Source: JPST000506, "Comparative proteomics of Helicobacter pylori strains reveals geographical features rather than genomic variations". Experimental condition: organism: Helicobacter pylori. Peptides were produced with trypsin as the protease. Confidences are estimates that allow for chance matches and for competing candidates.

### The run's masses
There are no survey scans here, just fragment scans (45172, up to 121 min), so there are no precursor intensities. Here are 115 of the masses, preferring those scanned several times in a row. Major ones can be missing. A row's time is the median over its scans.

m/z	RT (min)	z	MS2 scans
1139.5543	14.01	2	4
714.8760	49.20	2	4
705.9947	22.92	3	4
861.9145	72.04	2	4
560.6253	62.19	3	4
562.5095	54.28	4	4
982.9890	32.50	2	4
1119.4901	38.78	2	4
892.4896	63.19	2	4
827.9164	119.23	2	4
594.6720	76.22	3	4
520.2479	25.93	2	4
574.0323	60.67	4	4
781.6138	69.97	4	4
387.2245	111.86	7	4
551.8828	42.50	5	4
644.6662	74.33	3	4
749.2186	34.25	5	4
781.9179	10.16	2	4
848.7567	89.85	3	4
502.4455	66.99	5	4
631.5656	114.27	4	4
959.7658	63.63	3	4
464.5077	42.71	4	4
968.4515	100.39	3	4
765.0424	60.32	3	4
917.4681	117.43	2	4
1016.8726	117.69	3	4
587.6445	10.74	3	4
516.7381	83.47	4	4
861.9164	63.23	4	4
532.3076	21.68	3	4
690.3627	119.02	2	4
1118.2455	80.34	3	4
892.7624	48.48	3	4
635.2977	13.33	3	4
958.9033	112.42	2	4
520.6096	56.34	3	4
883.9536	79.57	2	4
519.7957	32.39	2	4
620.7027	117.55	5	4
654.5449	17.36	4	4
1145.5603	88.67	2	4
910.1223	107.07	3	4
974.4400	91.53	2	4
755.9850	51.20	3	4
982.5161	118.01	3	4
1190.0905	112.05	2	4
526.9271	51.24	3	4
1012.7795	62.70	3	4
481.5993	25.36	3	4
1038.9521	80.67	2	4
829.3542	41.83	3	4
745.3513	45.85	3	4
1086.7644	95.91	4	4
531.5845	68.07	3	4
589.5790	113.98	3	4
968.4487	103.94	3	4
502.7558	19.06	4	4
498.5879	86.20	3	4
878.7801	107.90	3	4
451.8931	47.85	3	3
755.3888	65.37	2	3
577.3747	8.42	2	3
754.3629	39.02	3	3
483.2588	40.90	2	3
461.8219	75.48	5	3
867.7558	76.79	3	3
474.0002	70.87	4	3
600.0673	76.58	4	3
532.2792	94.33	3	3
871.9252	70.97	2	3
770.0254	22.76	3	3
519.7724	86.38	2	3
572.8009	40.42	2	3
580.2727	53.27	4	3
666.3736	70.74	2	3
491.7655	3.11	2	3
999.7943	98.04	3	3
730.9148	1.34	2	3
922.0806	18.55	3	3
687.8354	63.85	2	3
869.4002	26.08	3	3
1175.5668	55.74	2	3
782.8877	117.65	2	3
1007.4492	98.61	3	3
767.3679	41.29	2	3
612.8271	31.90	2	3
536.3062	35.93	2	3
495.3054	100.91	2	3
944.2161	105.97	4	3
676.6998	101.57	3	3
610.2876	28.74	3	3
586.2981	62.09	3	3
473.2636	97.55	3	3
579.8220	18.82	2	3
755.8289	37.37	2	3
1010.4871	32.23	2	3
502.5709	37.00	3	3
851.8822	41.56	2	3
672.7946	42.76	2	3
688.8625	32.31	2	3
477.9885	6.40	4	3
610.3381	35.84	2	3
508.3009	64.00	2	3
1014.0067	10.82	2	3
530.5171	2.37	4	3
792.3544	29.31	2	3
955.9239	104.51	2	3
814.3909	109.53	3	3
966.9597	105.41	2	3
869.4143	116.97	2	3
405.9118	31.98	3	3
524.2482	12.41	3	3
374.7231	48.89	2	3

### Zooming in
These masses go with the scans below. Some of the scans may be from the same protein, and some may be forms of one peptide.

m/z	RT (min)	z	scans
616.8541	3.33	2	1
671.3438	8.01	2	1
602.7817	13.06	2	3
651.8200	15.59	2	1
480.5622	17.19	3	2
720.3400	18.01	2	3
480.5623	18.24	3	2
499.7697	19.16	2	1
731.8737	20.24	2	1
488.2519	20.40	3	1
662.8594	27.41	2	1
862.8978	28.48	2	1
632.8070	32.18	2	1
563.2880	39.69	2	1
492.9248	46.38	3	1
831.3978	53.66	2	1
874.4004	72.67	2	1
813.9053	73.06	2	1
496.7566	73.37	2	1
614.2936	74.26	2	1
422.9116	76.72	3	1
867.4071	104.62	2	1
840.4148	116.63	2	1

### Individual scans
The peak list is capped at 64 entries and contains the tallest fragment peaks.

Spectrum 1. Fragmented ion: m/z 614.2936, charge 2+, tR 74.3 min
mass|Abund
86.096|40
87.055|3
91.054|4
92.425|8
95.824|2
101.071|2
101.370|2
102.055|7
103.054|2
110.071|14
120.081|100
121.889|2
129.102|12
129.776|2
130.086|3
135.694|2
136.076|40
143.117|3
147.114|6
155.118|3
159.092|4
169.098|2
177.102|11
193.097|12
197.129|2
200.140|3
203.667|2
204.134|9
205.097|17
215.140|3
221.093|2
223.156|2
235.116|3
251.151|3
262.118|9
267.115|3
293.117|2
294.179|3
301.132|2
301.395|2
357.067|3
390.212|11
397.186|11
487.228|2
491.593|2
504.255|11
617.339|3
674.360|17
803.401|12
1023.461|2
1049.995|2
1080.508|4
Possible identities: {"FGGYEGINWGK": "very high"}
From: a variant or close relative of Toxin (AM496_06470, A0ABD4B4R7)
Peak labels: 147.114 [y1+ +K] | 204.134 [y2+ +G] | 390.212 [y3+ +W] | 504.255 [y4+ +N] | 617.339 [y5+ +I] | 674.360 [y6+ +G] | 803.401 [y7+ +E] | 1080.508 [y10+ +GGY] | 205.097 [b2+ +FG] | 262.118 [b3+ +G] | 129.102 [y1-H2O+] | 130.086 [y1-NH3+] | 487.228 [y4-NH3+] | 177.102 [a2+] | 193.097 [int GY-CO] | 221.093 [int GY] | 86.096 [imm L/I] | 87.055 [imm N] | 102.055 [imm E] | 120.081 [imm F] | 136.076 [imm Y] | 159.092 [imm W]

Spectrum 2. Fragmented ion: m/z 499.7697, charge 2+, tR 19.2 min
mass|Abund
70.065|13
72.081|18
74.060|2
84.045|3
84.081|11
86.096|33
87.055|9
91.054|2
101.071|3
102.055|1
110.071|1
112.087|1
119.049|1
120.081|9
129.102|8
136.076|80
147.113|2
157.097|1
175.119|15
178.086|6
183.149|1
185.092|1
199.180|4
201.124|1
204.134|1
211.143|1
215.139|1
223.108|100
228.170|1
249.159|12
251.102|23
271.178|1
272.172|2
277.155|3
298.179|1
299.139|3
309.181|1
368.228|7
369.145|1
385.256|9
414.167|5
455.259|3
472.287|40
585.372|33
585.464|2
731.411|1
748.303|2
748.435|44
Possible identities: {"SYYISPLR": "very high"}
From: Toxin (AM496_06470, A0ABD4B4R7)
Peak labels: 175.119 [y1+ +R] | 385.256 [y3+ +PL] | 472.287 [y4+ +S] | 585.372 [y5+ +I] | 748.435 [y6+ +Y] | 251.102 [b2+ +SY] | 414.167 [b3+ +Y] | 271.178 [y2-NH3+] | 368.228 [y3-NH3+] | 455.259 [y4-NH3+] | 731.411 [y6-NH3+] | 223.108 [a2+] | 157.097 [int SP-CO] | 183.149 [int PL-CO] | 185.092 [int SP] | 201.124 [int IS] | 211.143 [int PL] | 249.159 [int YI-CO] | 277.155 [int YI] | 298.179 [int ISP] | 70.065 [imm P] | 86.096 [imm L/I] | 112.087 [imm R-NH3] | 136.076 [imm Y]

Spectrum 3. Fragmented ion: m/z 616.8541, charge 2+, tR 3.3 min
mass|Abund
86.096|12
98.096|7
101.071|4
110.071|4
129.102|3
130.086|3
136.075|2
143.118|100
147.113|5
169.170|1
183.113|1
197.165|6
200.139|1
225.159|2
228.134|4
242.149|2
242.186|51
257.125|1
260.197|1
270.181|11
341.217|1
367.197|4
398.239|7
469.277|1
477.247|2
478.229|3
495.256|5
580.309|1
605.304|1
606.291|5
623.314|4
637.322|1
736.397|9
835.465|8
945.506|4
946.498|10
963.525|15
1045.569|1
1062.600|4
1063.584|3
Possible identities: {"(+57.02)-IVQVLQQGYK": "high"}
From: Protein GrpE (grpE, A0AAE7DTC8)
Peak labels: 147.113 [y1+ +K] | 367.197 [y3+ +GY] | 495.256 [y4+ +Q] | 623.314 [y5+ +Q] | 736.397 [y6+ +L] | 835.465 [y7+ +V] | 963.525 [y8+ +Q] | 1062.600 [y9+ +V] | 270.181 [b2+ +(+57.02)-IV] | 398.239 [b3+ +Q] | 129.102 [y1-H2O+] | 130.086 [y1-NH3+] | 477.247 [y4-H2O+] | 478.229 [y4-NH3+] | 606.291 [y5-NH3+] | 946.498 [y8-NH3+] | 1045.569 [y9-NH3+] | 143.118 [a1+] | 242.186 [a2+] | 200.139 [int VQ-CO] | 228.134 [int VQ] | 242.149 [int LQ] | 257.125 [int QQ] | 341.217 [int QVL] | 469.277 [int QVLQ] | 86.096 [imm L/I] | 101.071 [imm Q] | 136.075 [imm Y]

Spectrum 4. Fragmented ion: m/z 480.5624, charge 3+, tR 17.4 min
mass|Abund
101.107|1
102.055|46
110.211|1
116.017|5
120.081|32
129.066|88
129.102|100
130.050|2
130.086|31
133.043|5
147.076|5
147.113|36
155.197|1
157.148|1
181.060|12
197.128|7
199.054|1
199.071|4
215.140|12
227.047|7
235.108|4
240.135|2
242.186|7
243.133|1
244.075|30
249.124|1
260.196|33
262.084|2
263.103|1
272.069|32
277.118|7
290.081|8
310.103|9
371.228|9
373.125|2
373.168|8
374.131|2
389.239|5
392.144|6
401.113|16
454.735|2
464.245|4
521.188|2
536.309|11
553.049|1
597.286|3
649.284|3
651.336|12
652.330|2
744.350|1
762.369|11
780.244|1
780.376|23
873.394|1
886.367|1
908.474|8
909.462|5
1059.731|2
Possible identities: {"EC(+57.02)EIKEDFELK": "very high"}
From: Protein GrpE (grpE, A0AAE7DTC8)
Peak labels: 147.113 [y1+ +K] | 260.196 [y2+ +L] | 389.239 [y3+ +E] | 536.309 [y4+ +F] | 651.336 [y5+ +D] | 780.376 [y6+ +E] | 908.474 [y7+ +K] | 454.735 [y7++] | 290.081 [b2+ +EC(+57.02)] | 129.102 [y1-H2O+] | 130.086 [y1-NH3+] | 242.186 [y2-H2O+] | 371.228 [y3-H2O+] | 762.369 [y6-H2O+] | 272.069 [b2-H2O+] | 401.113 [b3-H2O+] | 886.367 [b7-H2O+] | 102.055 [a1+] | 262.084 [a2+] | 215.140 [int EI-CO] | 235.108 [int DF-CO] | 243.133 [int EI] | 249.124 [int FE-CO] | 263.103 [int DF] | 277.118 [int FE] | 373.168 [int KED] | 392.144 [int EDF] | 521.188 [int EDFE] | 101.107 [imm K] | 120.081 [imm F] | 133.043 [imm C(cam)]

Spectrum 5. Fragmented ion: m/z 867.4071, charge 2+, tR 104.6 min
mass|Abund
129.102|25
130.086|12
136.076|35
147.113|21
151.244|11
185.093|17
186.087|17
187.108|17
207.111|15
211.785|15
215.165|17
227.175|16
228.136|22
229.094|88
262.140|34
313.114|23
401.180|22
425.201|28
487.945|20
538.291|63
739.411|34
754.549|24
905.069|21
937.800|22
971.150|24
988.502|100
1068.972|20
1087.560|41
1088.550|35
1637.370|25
Possible identities: {"DSQGQMVYSSILYDK": "high"}
From: a variant or close relative of Toxin (AM496_06470, A0ABD4B4R7)
Peak labels: 147.113 [y1+ +K] | 262.140 [y2+ +D] | 425.201 [y3+ +Y] | 538.291 [y4+ +L] | 988.502 [y8+] | 1087.560 [y9+ +V] | 129.102 [y1-H2O+] | 130.086 [y1-NH3+] | 313.114 [b3-H2O+] | 186.087 [int QG] | 227.175 [int IL] | 401.180 [int SQGQ] | 136.076 [imm Y]

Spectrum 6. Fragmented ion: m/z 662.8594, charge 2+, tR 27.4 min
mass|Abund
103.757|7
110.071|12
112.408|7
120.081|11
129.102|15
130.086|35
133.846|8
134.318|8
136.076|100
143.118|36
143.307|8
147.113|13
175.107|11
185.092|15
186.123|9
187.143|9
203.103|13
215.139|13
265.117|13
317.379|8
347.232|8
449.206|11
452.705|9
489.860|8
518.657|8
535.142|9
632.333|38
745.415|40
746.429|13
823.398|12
Possible identities: {"TTYTLLSGNNIK": "high"}
From: Toxin (AM496_06470, A0ABD4B4R7)
Peak labels: 147.113 [y1+ +K] | 632.333 [y6+] | 745.415 [y7+ +L] | 203.103 [b2+ +TT] | 129.102 [y1-H2O+] | 130.086 [y1-NH3+] | 185.092 [b2-H2O+] | 449.206 [b4-H2O+] | 175.107 [a2+] | 187.143 [int TL-CO] | 215.139 [int TL] | 265.117 [int TY] | 136.076 [imm Y]

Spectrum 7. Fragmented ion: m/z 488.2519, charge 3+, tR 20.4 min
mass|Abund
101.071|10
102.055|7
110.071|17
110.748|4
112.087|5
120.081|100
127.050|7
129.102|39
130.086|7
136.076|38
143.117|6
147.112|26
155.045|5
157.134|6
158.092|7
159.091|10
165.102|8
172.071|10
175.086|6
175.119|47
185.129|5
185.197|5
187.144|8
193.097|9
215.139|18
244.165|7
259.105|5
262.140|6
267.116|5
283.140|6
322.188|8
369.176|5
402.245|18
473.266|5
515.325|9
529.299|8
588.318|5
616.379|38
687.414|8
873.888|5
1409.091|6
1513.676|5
Possible identities: {"GNTNFNQATLNLR": "low", "GNTNFNQATINLR": "low"}
From: Toxin (AM496_06470, A0ABD4B4R7)
Peak labels (first sequence): 175.119 [y1+ +R] | 402.245 [y3+ +NL] | 515.325 [y4+ +L] | 616.379 [y5+ +T] | 687.414 [y6+ +A] | 172.071 [b2+ +GN] | 158.092 [y1-NH3+] | 155.045 [b2-NH3+] | 187.144 [int TL-CO] | 215.139 [int TL] | 101.071 [imm Q] | 112.087 [imm R-NH3] | 120.081 [imm F]

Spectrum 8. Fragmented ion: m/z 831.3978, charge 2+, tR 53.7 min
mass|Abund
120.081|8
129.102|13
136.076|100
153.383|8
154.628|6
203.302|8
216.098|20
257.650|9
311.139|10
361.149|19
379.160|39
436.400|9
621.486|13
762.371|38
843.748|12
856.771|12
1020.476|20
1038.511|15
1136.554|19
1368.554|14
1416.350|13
Possible identities: {"NTYFVQFTQSNGQK": "high"}
From: Toxin (AM496_06470, A0ABD4B4R7)
Peak labels: 762.371 [y7+] | 1136.554 [y10+ +VQF] | 216.098 [b2+ +NT] | 379.160 [b3+ +Y] | 129.102 [y1-H2O+] | 1020.476 [y9-NH3+] | 361.149 [b3-H2O+] | 311.139 [int YF] | 120.081 [imm F] | 136.076 [imm Y]

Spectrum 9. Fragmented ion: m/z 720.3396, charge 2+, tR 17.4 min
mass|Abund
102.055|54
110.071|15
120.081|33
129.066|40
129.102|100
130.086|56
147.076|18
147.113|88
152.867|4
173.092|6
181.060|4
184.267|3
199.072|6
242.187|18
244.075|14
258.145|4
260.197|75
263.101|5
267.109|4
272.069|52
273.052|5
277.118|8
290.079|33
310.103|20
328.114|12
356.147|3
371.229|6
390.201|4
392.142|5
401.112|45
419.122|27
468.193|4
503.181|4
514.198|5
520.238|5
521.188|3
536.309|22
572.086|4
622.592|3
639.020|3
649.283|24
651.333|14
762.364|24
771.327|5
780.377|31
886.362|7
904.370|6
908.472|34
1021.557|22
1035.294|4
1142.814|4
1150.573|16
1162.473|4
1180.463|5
Same neutral mass as scan 4, in a different charge state and at about the same time. The peaks in common include that scan's b2+, y1+, y2+, y4+, y5+, y6+ and y7+.
Possible identities: {"EC(+57.02)EIKEDFELK": "very high"}
From: Protein GrpE (grpE, A0AAE7DTC8)
Peak labels: 147.113 [y1+ +K] | 260.197 [y2+ +L] | 536.309 [y4+ +FE] | 651.333 [y5+ +D] | 780.377 [y6+ +E] | 908.472 [y7+ +K] | 1021.557 [y8+ +I] | 290.079 [b2+ +EC(+57.02)] | 419.122 [b3+ +E] | 904.370 [b7+] | 129.102 [y1-H2O+] | 130.086 [y1-NH3+] | 242.187 [y2-H2O+] | 371.229 [y3-H2O+] | 762.364 [y6-H2O+] | 272.069 [b2-H2O+] | 401.112 [b3-H2O+] | 514.198 [b4-H2O+] | 771.327 [b6-H2O+] | 886.362 [b7-H2O+] | 1162.473 [b9-H2O+] | 102.055 [a1+] | 258.145 [int KE] | 263.101 [int DF] | 277.118 [int FE] | 390.201 [int FEL] | 392.142 [int EDF] | 520.238 [int KEDF] | 521.188 [int EDFE] | 120.081 [imm F]

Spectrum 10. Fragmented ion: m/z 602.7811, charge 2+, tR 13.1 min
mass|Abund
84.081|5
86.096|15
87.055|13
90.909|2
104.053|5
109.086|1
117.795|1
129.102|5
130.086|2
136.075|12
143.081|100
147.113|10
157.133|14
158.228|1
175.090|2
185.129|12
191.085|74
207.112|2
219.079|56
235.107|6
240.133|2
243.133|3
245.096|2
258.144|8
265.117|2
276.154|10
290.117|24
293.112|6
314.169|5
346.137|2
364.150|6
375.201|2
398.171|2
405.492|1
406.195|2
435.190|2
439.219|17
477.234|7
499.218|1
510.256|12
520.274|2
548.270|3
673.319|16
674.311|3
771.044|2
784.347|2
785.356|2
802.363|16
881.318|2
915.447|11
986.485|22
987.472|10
Possible identities: {"SMALEYAYEK": "very high"}
From: Protein GrpE (grpE, A0AAE7DTC8)
Peak labels: 147.113 [y1+ +K] | 276.154 [y2+ +E] | 439.219 [y3+ +Y] | 510.256 [y4+ +A] | 673.319 [y5+ +Y] | 802.363 [y6+ +E] | 915.447 [y7+ +L] | 986.485 [y8+ +A] | 219.079 [b2+ +SM] | 290.117 [b3+ +A] | 129.102 [y1-H2O+] | 130.086 [y1-NH3+] | 258.144 [y2-H2O+] | 784.347 [y6-H2O+] | 191.085 [a2+] | 157.133 [int AL-CO] | 185.129 [int AL] | 207.112 [int YA-CO] | 235.107 [int YA] | 243.133 [int LE] | 265.117 [int EY-CO] | 293.112 [int EY] | 314.169 [int ALE] | 346.137 [int EYA-H2O] | 364.150 [int EYA] | 398.171 [int YAY] | 406.195 [int LEY] | 477.234 [int ALEY] | 84.081 [imm K-NH3] | 86.096 [imm L/I] | 104.053 [imm M] | 136.075 [imm Y] | 785.356 [y6-H2O+ 13C]

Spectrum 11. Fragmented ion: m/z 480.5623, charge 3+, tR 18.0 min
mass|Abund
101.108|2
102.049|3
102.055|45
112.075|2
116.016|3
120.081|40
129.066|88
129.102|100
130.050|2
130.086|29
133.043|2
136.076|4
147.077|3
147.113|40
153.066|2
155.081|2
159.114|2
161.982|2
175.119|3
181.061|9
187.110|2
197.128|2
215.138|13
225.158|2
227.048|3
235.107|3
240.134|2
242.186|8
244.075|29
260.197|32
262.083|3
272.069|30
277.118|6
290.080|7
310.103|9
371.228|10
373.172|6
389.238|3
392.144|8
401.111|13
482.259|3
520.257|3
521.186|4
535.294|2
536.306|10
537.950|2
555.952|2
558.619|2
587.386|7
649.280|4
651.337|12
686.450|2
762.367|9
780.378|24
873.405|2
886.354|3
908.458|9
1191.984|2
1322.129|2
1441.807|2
The same precursor as scan 4. Recurring here: scan 4's b2+, y1+, y2+, y3+, y4+, y5+ and y6+.
Possible identities: {"EC(+57.02)EIKEDFELK": "very high"}
From: Protein GrpE (grpE, A0AAE7DTC8)
Peak labels: 147.113 [y1+ +K] | 260.197 [y2+ +L] | 389.238 [y3+ +E] | 536.306 [y4+ +F] | 651.337 [y5+ +D] | 780.378 [y6+ +E] | 290.080 [b2+ +EC(+57.02)] | 129.102 [y1-H2O+] | 130.086 [y1-NH3+] | 242.186 [y2-H2O+] | 371.228 [y3-H2O+] | 762.367 [y6-H2O+] | 272.069 [b2-H2O+] | 401.111 [b3-H2O+] | 886.354 [b7-H2O+] | 102.055 [a1+] | 262.083 [a2+] | 277.118 [int FE] | 373.172 [int KED] | 392.144 [int EDF] | 521.186 [int EDFE] | 101.108 [imm K] | 120.081 [imm F] | 133.043 [imm C(cam)]

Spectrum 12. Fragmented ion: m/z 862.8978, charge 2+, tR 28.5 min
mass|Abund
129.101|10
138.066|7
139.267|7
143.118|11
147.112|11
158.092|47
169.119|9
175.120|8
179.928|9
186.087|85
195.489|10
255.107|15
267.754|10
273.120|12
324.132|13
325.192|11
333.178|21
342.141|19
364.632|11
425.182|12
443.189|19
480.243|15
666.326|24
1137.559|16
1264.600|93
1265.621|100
Possible identities: {"NASSTPNNSSVWFGEK": "high"}
From: a variant or close relative of Toxin (AM496_06470, A0ABD4B4R7)
Peak labels: 147.112 [y1+ +K] | 333.178 [y3+ +GE] | 480.243 [y4+ +F] | 666.326 [y5+ +W] | 1264.600 [y11+] | 186.087 [b2+ +NA] | 273.120 [b3+ +S] | 129.101 [y1-H2O+] | 255.107 [b3-H2O+] | 342.141 [b4-H2O+] | 443.189 [b5-H2O+] | 158.092 [a2+]

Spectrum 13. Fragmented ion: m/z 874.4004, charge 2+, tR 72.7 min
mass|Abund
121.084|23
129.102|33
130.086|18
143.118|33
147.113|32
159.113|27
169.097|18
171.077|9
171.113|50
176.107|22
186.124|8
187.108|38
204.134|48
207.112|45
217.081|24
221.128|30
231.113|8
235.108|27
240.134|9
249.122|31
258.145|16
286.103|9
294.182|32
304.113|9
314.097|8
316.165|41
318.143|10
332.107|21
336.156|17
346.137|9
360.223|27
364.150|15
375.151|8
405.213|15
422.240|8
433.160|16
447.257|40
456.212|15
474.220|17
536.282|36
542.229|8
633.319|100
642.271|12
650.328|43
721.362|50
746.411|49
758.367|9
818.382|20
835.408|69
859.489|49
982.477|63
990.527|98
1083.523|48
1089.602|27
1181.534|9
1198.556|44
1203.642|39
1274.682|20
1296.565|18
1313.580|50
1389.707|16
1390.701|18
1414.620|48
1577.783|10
Possible identities: {"VSFTDDTFNANNQFK": "very high"}
From: a variant or close relative of Toxin (AM496_06470, A0ABD4B4R7)
Peak labels: 147.113 [y1+ +K] | 294.182 [y2+ +F] | 422.240 [y3+ +Q] | 536.282 [y4+ +N] | 650.328 [y5+ +N] | 721.362 [y6+ +A] | 835.408 [y7+ +N] | 982.477 [y8+ +F] | 1083.523 [y9+ +T] | 1198.556 [y10+ +D] | 1313.580 [y11+ +D] | 1414.620 [y12+ +T] | 187.108 [b2+ +VS] | 129.102 [y1-H2O+] | 130.086 [y1-NH3+] | 405.213 [y3-NH3+] | 818.382 [y7-NH3+] | 1181.534 [y10-NH3+] | 169.097 [b2-H2O+] | 316.165 [b3-H2O+] | 159.113 [a2+] | 314.097 [int TDD-H2O] | 318.143 [int SFT-H2O] | 332.107 [int TDD] | 336.156 [int SFT] | 346.137 [int FTD-H2O] | 364.150 [int FTD] | 433.160 [int TDDT]

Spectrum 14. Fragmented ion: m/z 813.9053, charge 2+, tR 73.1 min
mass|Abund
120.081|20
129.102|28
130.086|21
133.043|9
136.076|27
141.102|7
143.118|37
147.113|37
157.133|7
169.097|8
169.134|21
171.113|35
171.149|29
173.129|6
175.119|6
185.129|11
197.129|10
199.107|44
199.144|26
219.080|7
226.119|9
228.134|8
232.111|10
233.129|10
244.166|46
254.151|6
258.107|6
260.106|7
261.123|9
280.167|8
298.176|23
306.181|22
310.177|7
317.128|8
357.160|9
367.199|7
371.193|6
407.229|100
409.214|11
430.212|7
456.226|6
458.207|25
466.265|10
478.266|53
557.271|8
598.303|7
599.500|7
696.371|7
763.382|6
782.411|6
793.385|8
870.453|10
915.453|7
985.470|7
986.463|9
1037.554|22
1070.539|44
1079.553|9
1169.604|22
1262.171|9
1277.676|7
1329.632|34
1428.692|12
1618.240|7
Possible identities: {"TPVC(+57.02)VGVC(+57.02)YIAPYK": "very high"}
From: Toxin (AM496_06470, A0ABD4B4R7)
Peak labels: 147.113 [y1+ +K] | 310.177 [y2+ +Y] | 407.229 [y3+ +P] | 478.266 [y4+ +A] | 1070.539 [y9+] | 1169.604 [y10+ +V] | 1329.632 [y11+ +C(+57.02)] | 1428.692 [y12+ +V] | 763.382 [y13++ +P] | 199.107 [b2+ +TP] | 298.176 [b3+ +V] | 458.207 [b4+ +C(+57.02)] | 557.271 [b5+ +V] | 129.102 [y1-H2O+] | 130.086 [y1-NH3+] | 280.167 [b3-H2O+] | 171.113 [a2+] | 430.212 [a4+] | 141.102 [int AP-CO] | 157.133 [int IA-CO] | 169.097 [int AP] | 169.134 [int PV-CO] | 185.129 [int IA] | 197.129 [int PV] | 232.111 [int VC(+57.02)-CO] | 233.129 [int PY-CO] | 260.106 [int VC(+57.02)] | 261.123 [int PY] | 317.128 [int C(+57.02)VG] | 357.160 [int PVC(+57.02)] | 456.226 [int PVC(+57.02)V] | 133.043 [imm C(cam)] | 136.076 [imm Y]

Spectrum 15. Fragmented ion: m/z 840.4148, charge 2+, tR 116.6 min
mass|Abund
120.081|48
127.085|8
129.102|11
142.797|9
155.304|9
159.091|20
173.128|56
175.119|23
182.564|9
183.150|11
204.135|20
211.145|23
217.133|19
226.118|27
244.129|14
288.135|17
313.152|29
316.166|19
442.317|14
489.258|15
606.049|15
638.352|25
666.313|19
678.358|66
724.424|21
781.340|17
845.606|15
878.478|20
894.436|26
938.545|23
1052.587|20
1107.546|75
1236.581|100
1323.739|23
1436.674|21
Possible identities: {"GSVSIENDSIFNIER": "high"}
From: a variant or close relative of Toxin (AM496_06470, A0ABD4B4R7)
Peak labels: 175.119 [y1+ +R] | 678.358 [y5+] | 878.478 [y7+ +SI] | 1107.546 [y9+ +ND] | 1236.581 [y10+ +E] | 1436.674 [y12+ +SI] | 244.129 [b3+ +GSV] | 226.118 [b3-H2O+] | 313.152 [b4-H2O+] | 120.081 [imm F]

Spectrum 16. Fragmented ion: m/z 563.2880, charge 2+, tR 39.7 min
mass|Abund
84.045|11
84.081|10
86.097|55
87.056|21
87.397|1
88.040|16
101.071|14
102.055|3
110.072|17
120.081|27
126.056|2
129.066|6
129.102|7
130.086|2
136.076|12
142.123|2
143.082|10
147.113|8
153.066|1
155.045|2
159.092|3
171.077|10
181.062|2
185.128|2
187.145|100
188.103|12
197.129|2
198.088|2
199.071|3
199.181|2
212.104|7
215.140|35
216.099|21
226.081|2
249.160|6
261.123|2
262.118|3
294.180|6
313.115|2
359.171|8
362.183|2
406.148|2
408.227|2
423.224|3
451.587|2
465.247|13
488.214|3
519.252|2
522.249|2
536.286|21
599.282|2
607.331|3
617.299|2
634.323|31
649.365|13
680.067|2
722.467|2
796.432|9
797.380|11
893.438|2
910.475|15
Possible identities: {"NTNFLAGNFK": "very high"}
From: Toxin (AM496_06470, A0ABD4B4R7)
Peak labels: 147.113 [y1+ +K] | 294.180 [y2+ +F] | 408.227 [y3+ +N] | 465.247 [y4+ +G] | 536.286 [y5+ +A] | 649.365 [y6+ +L] | 796.432 [y7+ +F] | 910.475 [y8+ +N] | 216.099 [b2+ +NT] | 129.102 [y1-H2O+] | 130.086 [y1-NH3+] | 519.252 [y5-NH3+] | 893.438 [y8-NH3+] | 198.088 [b2-H2O+] | 199.071 [b2-NH3+] | 313.115 [b3-NH3+] | 87.056 [a1+] | 188.103 [a2+] | 84.081 [imm K-NH3] | 86.097 [imm L/I] | 120.081 [imm F]

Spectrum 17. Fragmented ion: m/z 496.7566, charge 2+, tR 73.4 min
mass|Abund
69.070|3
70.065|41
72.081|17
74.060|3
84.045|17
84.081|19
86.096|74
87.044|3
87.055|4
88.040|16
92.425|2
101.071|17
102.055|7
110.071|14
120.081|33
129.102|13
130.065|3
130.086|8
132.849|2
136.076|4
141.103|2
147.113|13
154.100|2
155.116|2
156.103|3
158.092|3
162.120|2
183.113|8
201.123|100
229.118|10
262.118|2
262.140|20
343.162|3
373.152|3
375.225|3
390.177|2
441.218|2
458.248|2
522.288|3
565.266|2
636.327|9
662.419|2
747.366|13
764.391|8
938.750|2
Possible identities: {"DLQNFLDK": "very high"}
From: a variant or close relative of Toxin (AM496_06470, A0ABD4B4R7)
Peak labels: 147.113 [y1+ +K] | 262.140 [y2+ +D] | 375.225 [y3+ +L] | 522.288 [y4+ +F] | 636.327 [y5+ +N] | 764.391 [y6+ +Q] | 229.118 [b2+ +DL] | 129.102 [y1-H2O+] | 130.086 [y1-NH3+] | 747.366 [y6-NH3+] | 88.040 [a1+] | 201.123 [a2+] | 262.118 [int NF] | 390.177 [int QNF] | 84.045 [imm Q-NH3] | 84.081 [imm K-NH3] | 86.096 [imm L/I] | 87.055 [imm N] | 101.071 [imm Q] | 120.081 [imm F]

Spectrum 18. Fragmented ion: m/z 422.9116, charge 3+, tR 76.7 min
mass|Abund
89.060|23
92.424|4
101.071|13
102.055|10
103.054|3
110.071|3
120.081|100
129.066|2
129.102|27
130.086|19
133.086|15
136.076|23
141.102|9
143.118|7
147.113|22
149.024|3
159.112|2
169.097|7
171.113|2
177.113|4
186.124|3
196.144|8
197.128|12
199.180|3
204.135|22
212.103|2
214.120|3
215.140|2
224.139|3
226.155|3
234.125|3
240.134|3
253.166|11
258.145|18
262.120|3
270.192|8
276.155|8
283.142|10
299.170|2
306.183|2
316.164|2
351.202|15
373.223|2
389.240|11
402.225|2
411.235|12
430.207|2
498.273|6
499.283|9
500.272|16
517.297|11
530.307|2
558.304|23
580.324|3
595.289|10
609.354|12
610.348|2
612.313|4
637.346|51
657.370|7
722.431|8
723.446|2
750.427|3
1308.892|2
Possible identities: {"IRFYGIQIEK": "very high"}
From: Toxin (AM496_06470, A0ABD4B4R7)
Peak labels: 147.113 [y1+ +K] | 276.155 [y2+ +E] | 389.240 [y3+ +I] | 517.297 [y4+ +Q] | 270.192 [b2+ +IR] | 580.324 [b4+ +FY] | 637.346 [b5+ +G] | 750.427 [b6+ +I] | 129.102 [y1-H2O+] | 130.086 [y1-NH3+] | 258.145 [y2-H2O+] | 499.283 [y4-H2O+] | 500.272 [y4-NH3+] | 253.166 [b2-NH3+] | 609.354 [a5+] | 722.431 [a6+] | 143.118 [int GI-CO] | 171.113 [int GI] | 299.170 [int GIQ] | 101.071 [imm Q] | 102.055 [imm E] | 120.081 [imm F] | 136.076 [imm Y]

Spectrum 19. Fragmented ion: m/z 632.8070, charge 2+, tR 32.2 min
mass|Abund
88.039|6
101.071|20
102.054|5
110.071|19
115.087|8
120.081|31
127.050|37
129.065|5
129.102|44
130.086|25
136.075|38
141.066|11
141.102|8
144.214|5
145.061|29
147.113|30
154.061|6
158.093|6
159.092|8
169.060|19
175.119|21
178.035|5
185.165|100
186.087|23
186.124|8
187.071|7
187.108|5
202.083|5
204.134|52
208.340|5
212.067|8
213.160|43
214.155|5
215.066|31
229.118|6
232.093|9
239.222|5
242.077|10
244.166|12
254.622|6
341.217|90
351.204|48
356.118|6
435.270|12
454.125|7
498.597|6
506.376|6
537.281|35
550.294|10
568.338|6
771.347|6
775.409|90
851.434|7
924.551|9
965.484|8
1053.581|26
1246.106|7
Possible identities: {"ANNNGGSIWFGK": "very high"}
From: Toxin (AM496_06470, A0ABD4B4R7)
Peak labels: 147.113 [y1+ +K] | 204.134 [y2+ +G] | 351.204 [y3+ +F] | 537.281 [y4+ +W] | 851.434 [y8+] | 965.484 [y9+ +N] | 186.087 [b2+ +AN] | 129.102 [y1-H2O+] | 130.086 [y1-NH3+] | 186.124 [y2-H2O+] | 187.108 [y2-NH3+] | 169.060 [b2-NH3+] | 158.093 [a2+] | 202.083 [int GGS] | 120.081 [imm F] | 159.092 [imm W]

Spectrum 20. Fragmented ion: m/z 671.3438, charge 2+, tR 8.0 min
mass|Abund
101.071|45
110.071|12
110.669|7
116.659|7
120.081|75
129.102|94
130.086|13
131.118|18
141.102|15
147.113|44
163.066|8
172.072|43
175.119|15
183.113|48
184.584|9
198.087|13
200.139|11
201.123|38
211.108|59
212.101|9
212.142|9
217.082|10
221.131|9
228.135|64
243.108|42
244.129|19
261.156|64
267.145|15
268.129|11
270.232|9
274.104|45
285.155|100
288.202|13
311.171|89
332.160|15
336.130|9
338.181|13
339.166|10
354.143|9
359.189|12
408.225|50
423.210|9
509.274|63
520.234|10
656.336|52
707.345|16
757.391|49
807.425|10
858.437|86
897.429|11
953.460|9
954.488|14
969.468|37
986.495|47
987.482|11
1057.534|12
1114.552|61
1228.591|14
Possible identities: {"INGAQTTFTFNK": "very high"}
From: Toxin (AM496_06470, A0ABD4B4R7)
Peak labels: 147.113 [y1+ +K] | 261.156 [y2+ +N] | 408.225 [y3+ +F] | 509.274 [y4+ +T] | 656.336 [y5+ +F] | 757.391 [y6+ +T] | 858.437 [y7+ +T] | 986.495 [y8+ +Q] | 1057.534 [y9+ +A] | 1114.552 [y10+ +G] | 1228.591 [y11+ +N] | 228.135 [b2+ +IN] | 285.155 [b3+ +G] | 129.102 [y1-H2O+] | 130.086 [y1-NH3+] | 244.129 [y2-NH3+] | 969.468 [y8-NH3+] | 211.108 [b2-NH3+] | 267.145 [b3-H2O+] | 268.129 [b3-NH3+] | 338.181 [b4-H2O+] | 339.166 [b4-NH3+] | 200.139 [a2+] | 172.072 [int NG] | 243.108 [int NGA] | 101.071 [imm Q] | 120.081 [imm F]

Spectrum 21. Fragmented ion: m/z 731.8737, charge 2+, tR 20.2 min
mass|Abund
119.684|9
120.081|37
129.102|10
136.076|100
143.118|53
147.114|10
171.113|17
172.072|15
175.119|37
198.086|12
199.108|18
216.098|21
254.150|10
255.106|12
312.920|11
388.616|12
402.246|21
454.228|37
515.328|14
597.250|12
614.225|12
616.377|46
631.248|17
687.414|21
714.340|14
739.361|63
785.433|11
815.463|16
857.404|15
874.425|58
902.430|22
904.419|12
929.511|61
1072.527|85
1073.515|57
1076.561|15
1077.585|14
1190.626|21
Possible identities: {"GNTNFNQATLNLR": "low", "GNTNFNQATINLR": "low"}
From: Toxin (AM496_06470, A0ABD4B4R7)
Peak labels (first sequence): 175.119 [y1+ +R] | 402.246 [y3+ +NL] | 515.328 [y4+ +L] | 616.377 [y5+ +T] | 687.414 [y6+ +A] | 929.511 [y8+ +NQ] | 1190.626 [y10+ +NF] | 172.072 [b2+ +GN] | 255.106 [b3-H2O+] | 631.248 [b6-NH3+] | 120.081 [imm F]

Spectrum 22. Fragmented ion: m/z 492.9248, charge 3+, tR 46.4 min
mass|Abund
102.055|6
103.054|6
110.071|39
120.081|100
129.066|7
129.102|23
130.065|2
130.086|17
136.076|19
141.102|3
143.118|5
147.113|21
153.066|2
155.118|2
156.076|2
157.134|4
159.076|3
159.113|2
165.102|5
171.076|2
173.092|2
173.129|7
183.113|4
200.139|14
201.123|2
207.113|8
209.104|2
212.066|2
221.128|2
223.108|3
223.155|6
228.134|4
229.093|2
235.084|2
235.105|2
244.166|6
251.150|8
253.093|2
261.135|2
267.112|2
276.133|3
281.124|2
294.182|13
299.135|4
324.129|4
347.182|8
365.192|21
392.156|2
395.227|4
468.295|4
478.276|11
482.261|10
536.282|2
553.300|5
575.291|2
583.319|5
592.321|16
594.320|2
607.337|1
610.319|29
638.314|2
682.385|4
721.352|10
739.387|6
Possible identities: {"NIHLNFQGASTFK": "low", "NIHINFQGASTFK": "low"}
From: a variant or close relative of Toxin (AM496_06470, A0ABD4B4R7)
Peak labels (first sequence): 147.113 [y1+ +K] | 294.182 [y2+ +F] | 395.227 [y3+ +T] | 482.261 [y4+ +S] | 553.300 [y5+ +A] | 610.319 [y6+ +G] | 228.134 [b2+ +NI] | 365.192 [b3+ +H] | 478.276 [b4+ +L] | 592.321 [b5+ +N] | 739.387 [b6+ +F] | 129.102 [y1-H2O+] | 130.086 [y1-NH3+] | 721.352 [y7-NH3+] | 347.182 [b3-H2O+] | 575.291 [b5-NH3+] | 200.139 [a2+] | 129.066 [int GA] | 159.076 [int AS] | 223.155 [int IH-CO] | 251.150 [int IH] | 276.133 [int FQ] | 110.071 [imm H] | 120.081 [imm F]

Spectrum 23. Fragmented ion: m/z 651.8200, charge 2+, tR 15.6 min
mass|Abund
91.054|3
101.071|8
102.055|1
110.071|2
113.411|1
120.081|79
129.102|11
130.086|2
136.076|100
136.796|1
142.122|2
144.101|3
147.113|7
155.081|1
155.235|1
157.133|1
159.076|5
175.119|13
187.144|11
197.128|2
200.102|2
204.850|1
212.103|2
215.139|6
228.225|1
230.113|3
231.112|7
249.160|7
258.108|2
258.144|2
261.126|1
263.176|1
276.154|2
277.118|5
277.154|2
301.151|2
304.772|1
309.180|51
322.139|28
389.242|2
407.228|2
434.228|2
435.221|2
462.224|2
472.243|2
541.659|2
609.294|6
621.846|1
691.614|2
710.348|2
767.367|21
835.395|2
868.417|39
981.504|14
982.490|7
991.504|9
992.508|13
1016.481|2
Possible identities: {"TGYITGTFTADR": "very high"}
From: Toxin (AM496_06470, A0ABD4B4R7)
Peak labels: 175.119 [y1+ +R] | 462.224 [y4+ +TAD] | 609.294 [y5+ +F] | 710.348 [y6+ +T] | 767.367 [y7+ +G] | 868.417 [y8+ +T] | 981.504 [y9+ +I] | 159.076 [b2+ +TG] | 322.139 [b3+ +Y] | 435.221 [b4+ +I] | 407.228 [a4+] | 187.144 [int IT-CO] | 197.128 [int IT-H2O] | 215.139 [int IT] | 249.160 [int YI-CO] | 277.154 [int YI] | 120.081 [imm F] | 136.076 [imm Y]

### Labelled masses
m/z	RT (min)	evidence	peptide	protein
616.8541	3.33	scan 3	(+57.02)-IVQVLQQGYK	grpE
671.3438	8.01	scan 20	INGAQTTFTFNK	Toxin (A0ABD4B4R7)
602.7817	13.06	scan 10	SMALEYAYEK	grpE
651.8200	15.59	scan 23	TGYITGTFTADR	Toxin (A0ABD4B4R7)
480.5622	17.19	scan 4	EC(+57.02)EIKEDFELK	grpE
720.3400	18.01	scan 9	EC(+57.02)EIKEDFELK	grpE
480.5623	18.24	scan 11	EC(+57.02)EIKEDFELK	grpE
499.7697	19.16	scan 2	SYYISPLR	Toxin (A0ABD4B4R7)
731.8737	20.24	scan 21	GNTNFNQATLNLR (I or L uncertain)	Toxin (A0ABD4B4R7)
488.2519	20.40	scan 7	GNTNFNQATLNLR (I or L uncertain)	Toxin (A0ABD4B4R7)
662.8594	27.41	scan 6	TTYTLLSGNNIK	Toxin (A0ABD4B4R7)
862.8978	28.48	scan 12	NASSTPNNSSVWFGEK	a variant or close relative of Toxin (A0ABD4B4R7)
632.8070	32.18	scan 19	ANNNGGSIWFGK	Toxin (A0ABD4B4R7)
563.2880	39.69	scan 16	NTNFLAGNFK	Toxin (A0ABD4B4R7)
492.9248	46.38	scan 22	NIHLNFQGASTFK (I or L uncertain)	a variant or close relative of Toxin (A0ABD4B4R7)
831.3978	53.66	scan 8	NTYFVQFTQSNGQK	Toxin (A0ABD4B4R7)
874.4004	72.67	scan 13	VSFTDDTFNANNQFK	a variant or close relative of Toxin (A0ABD4B4R7)
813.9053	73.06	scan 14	TPVC(+57.02)VGVC(+57.02)YIAPYK	Toxin (A0ABD4B4R7)
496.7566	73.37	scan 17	DLQNFLDK	a variant or close relative of Toxin (A0ABD4B4R7)
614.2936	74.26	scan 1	FGGYEGINWGK	a variant or close relative of Toxin (A0ABD4B4R7)
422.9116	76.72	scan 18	IRFYGIQIEK	Toxin (A0ABD4B4R7)
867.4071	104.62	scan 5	DSQGQMVYSSILYDK	a variant or close relative of Toxin (A0ABD4B4R7)
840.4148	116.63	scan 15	GSVSIENDSIFNIER	a variant or close relative of Toxin (A0ABD4B4R7)

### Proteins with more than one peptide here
- Scans 1, 2, 5, 6, 7, 8, 12, 13, 14, 15, 16, 17, 18, 19, 20, 21, 22 and 23: 17 peptides of Toxin (AM496_06470, A0ABD4B4R7) or of its close relatives.
- Scans 3, 4, 9, 10 and 11: 3 peptides of Protein GrpE (grpE, A0AAE7DTC8). These scans cover residues 41-51, 78-87 and 165-174 of its 191 residues.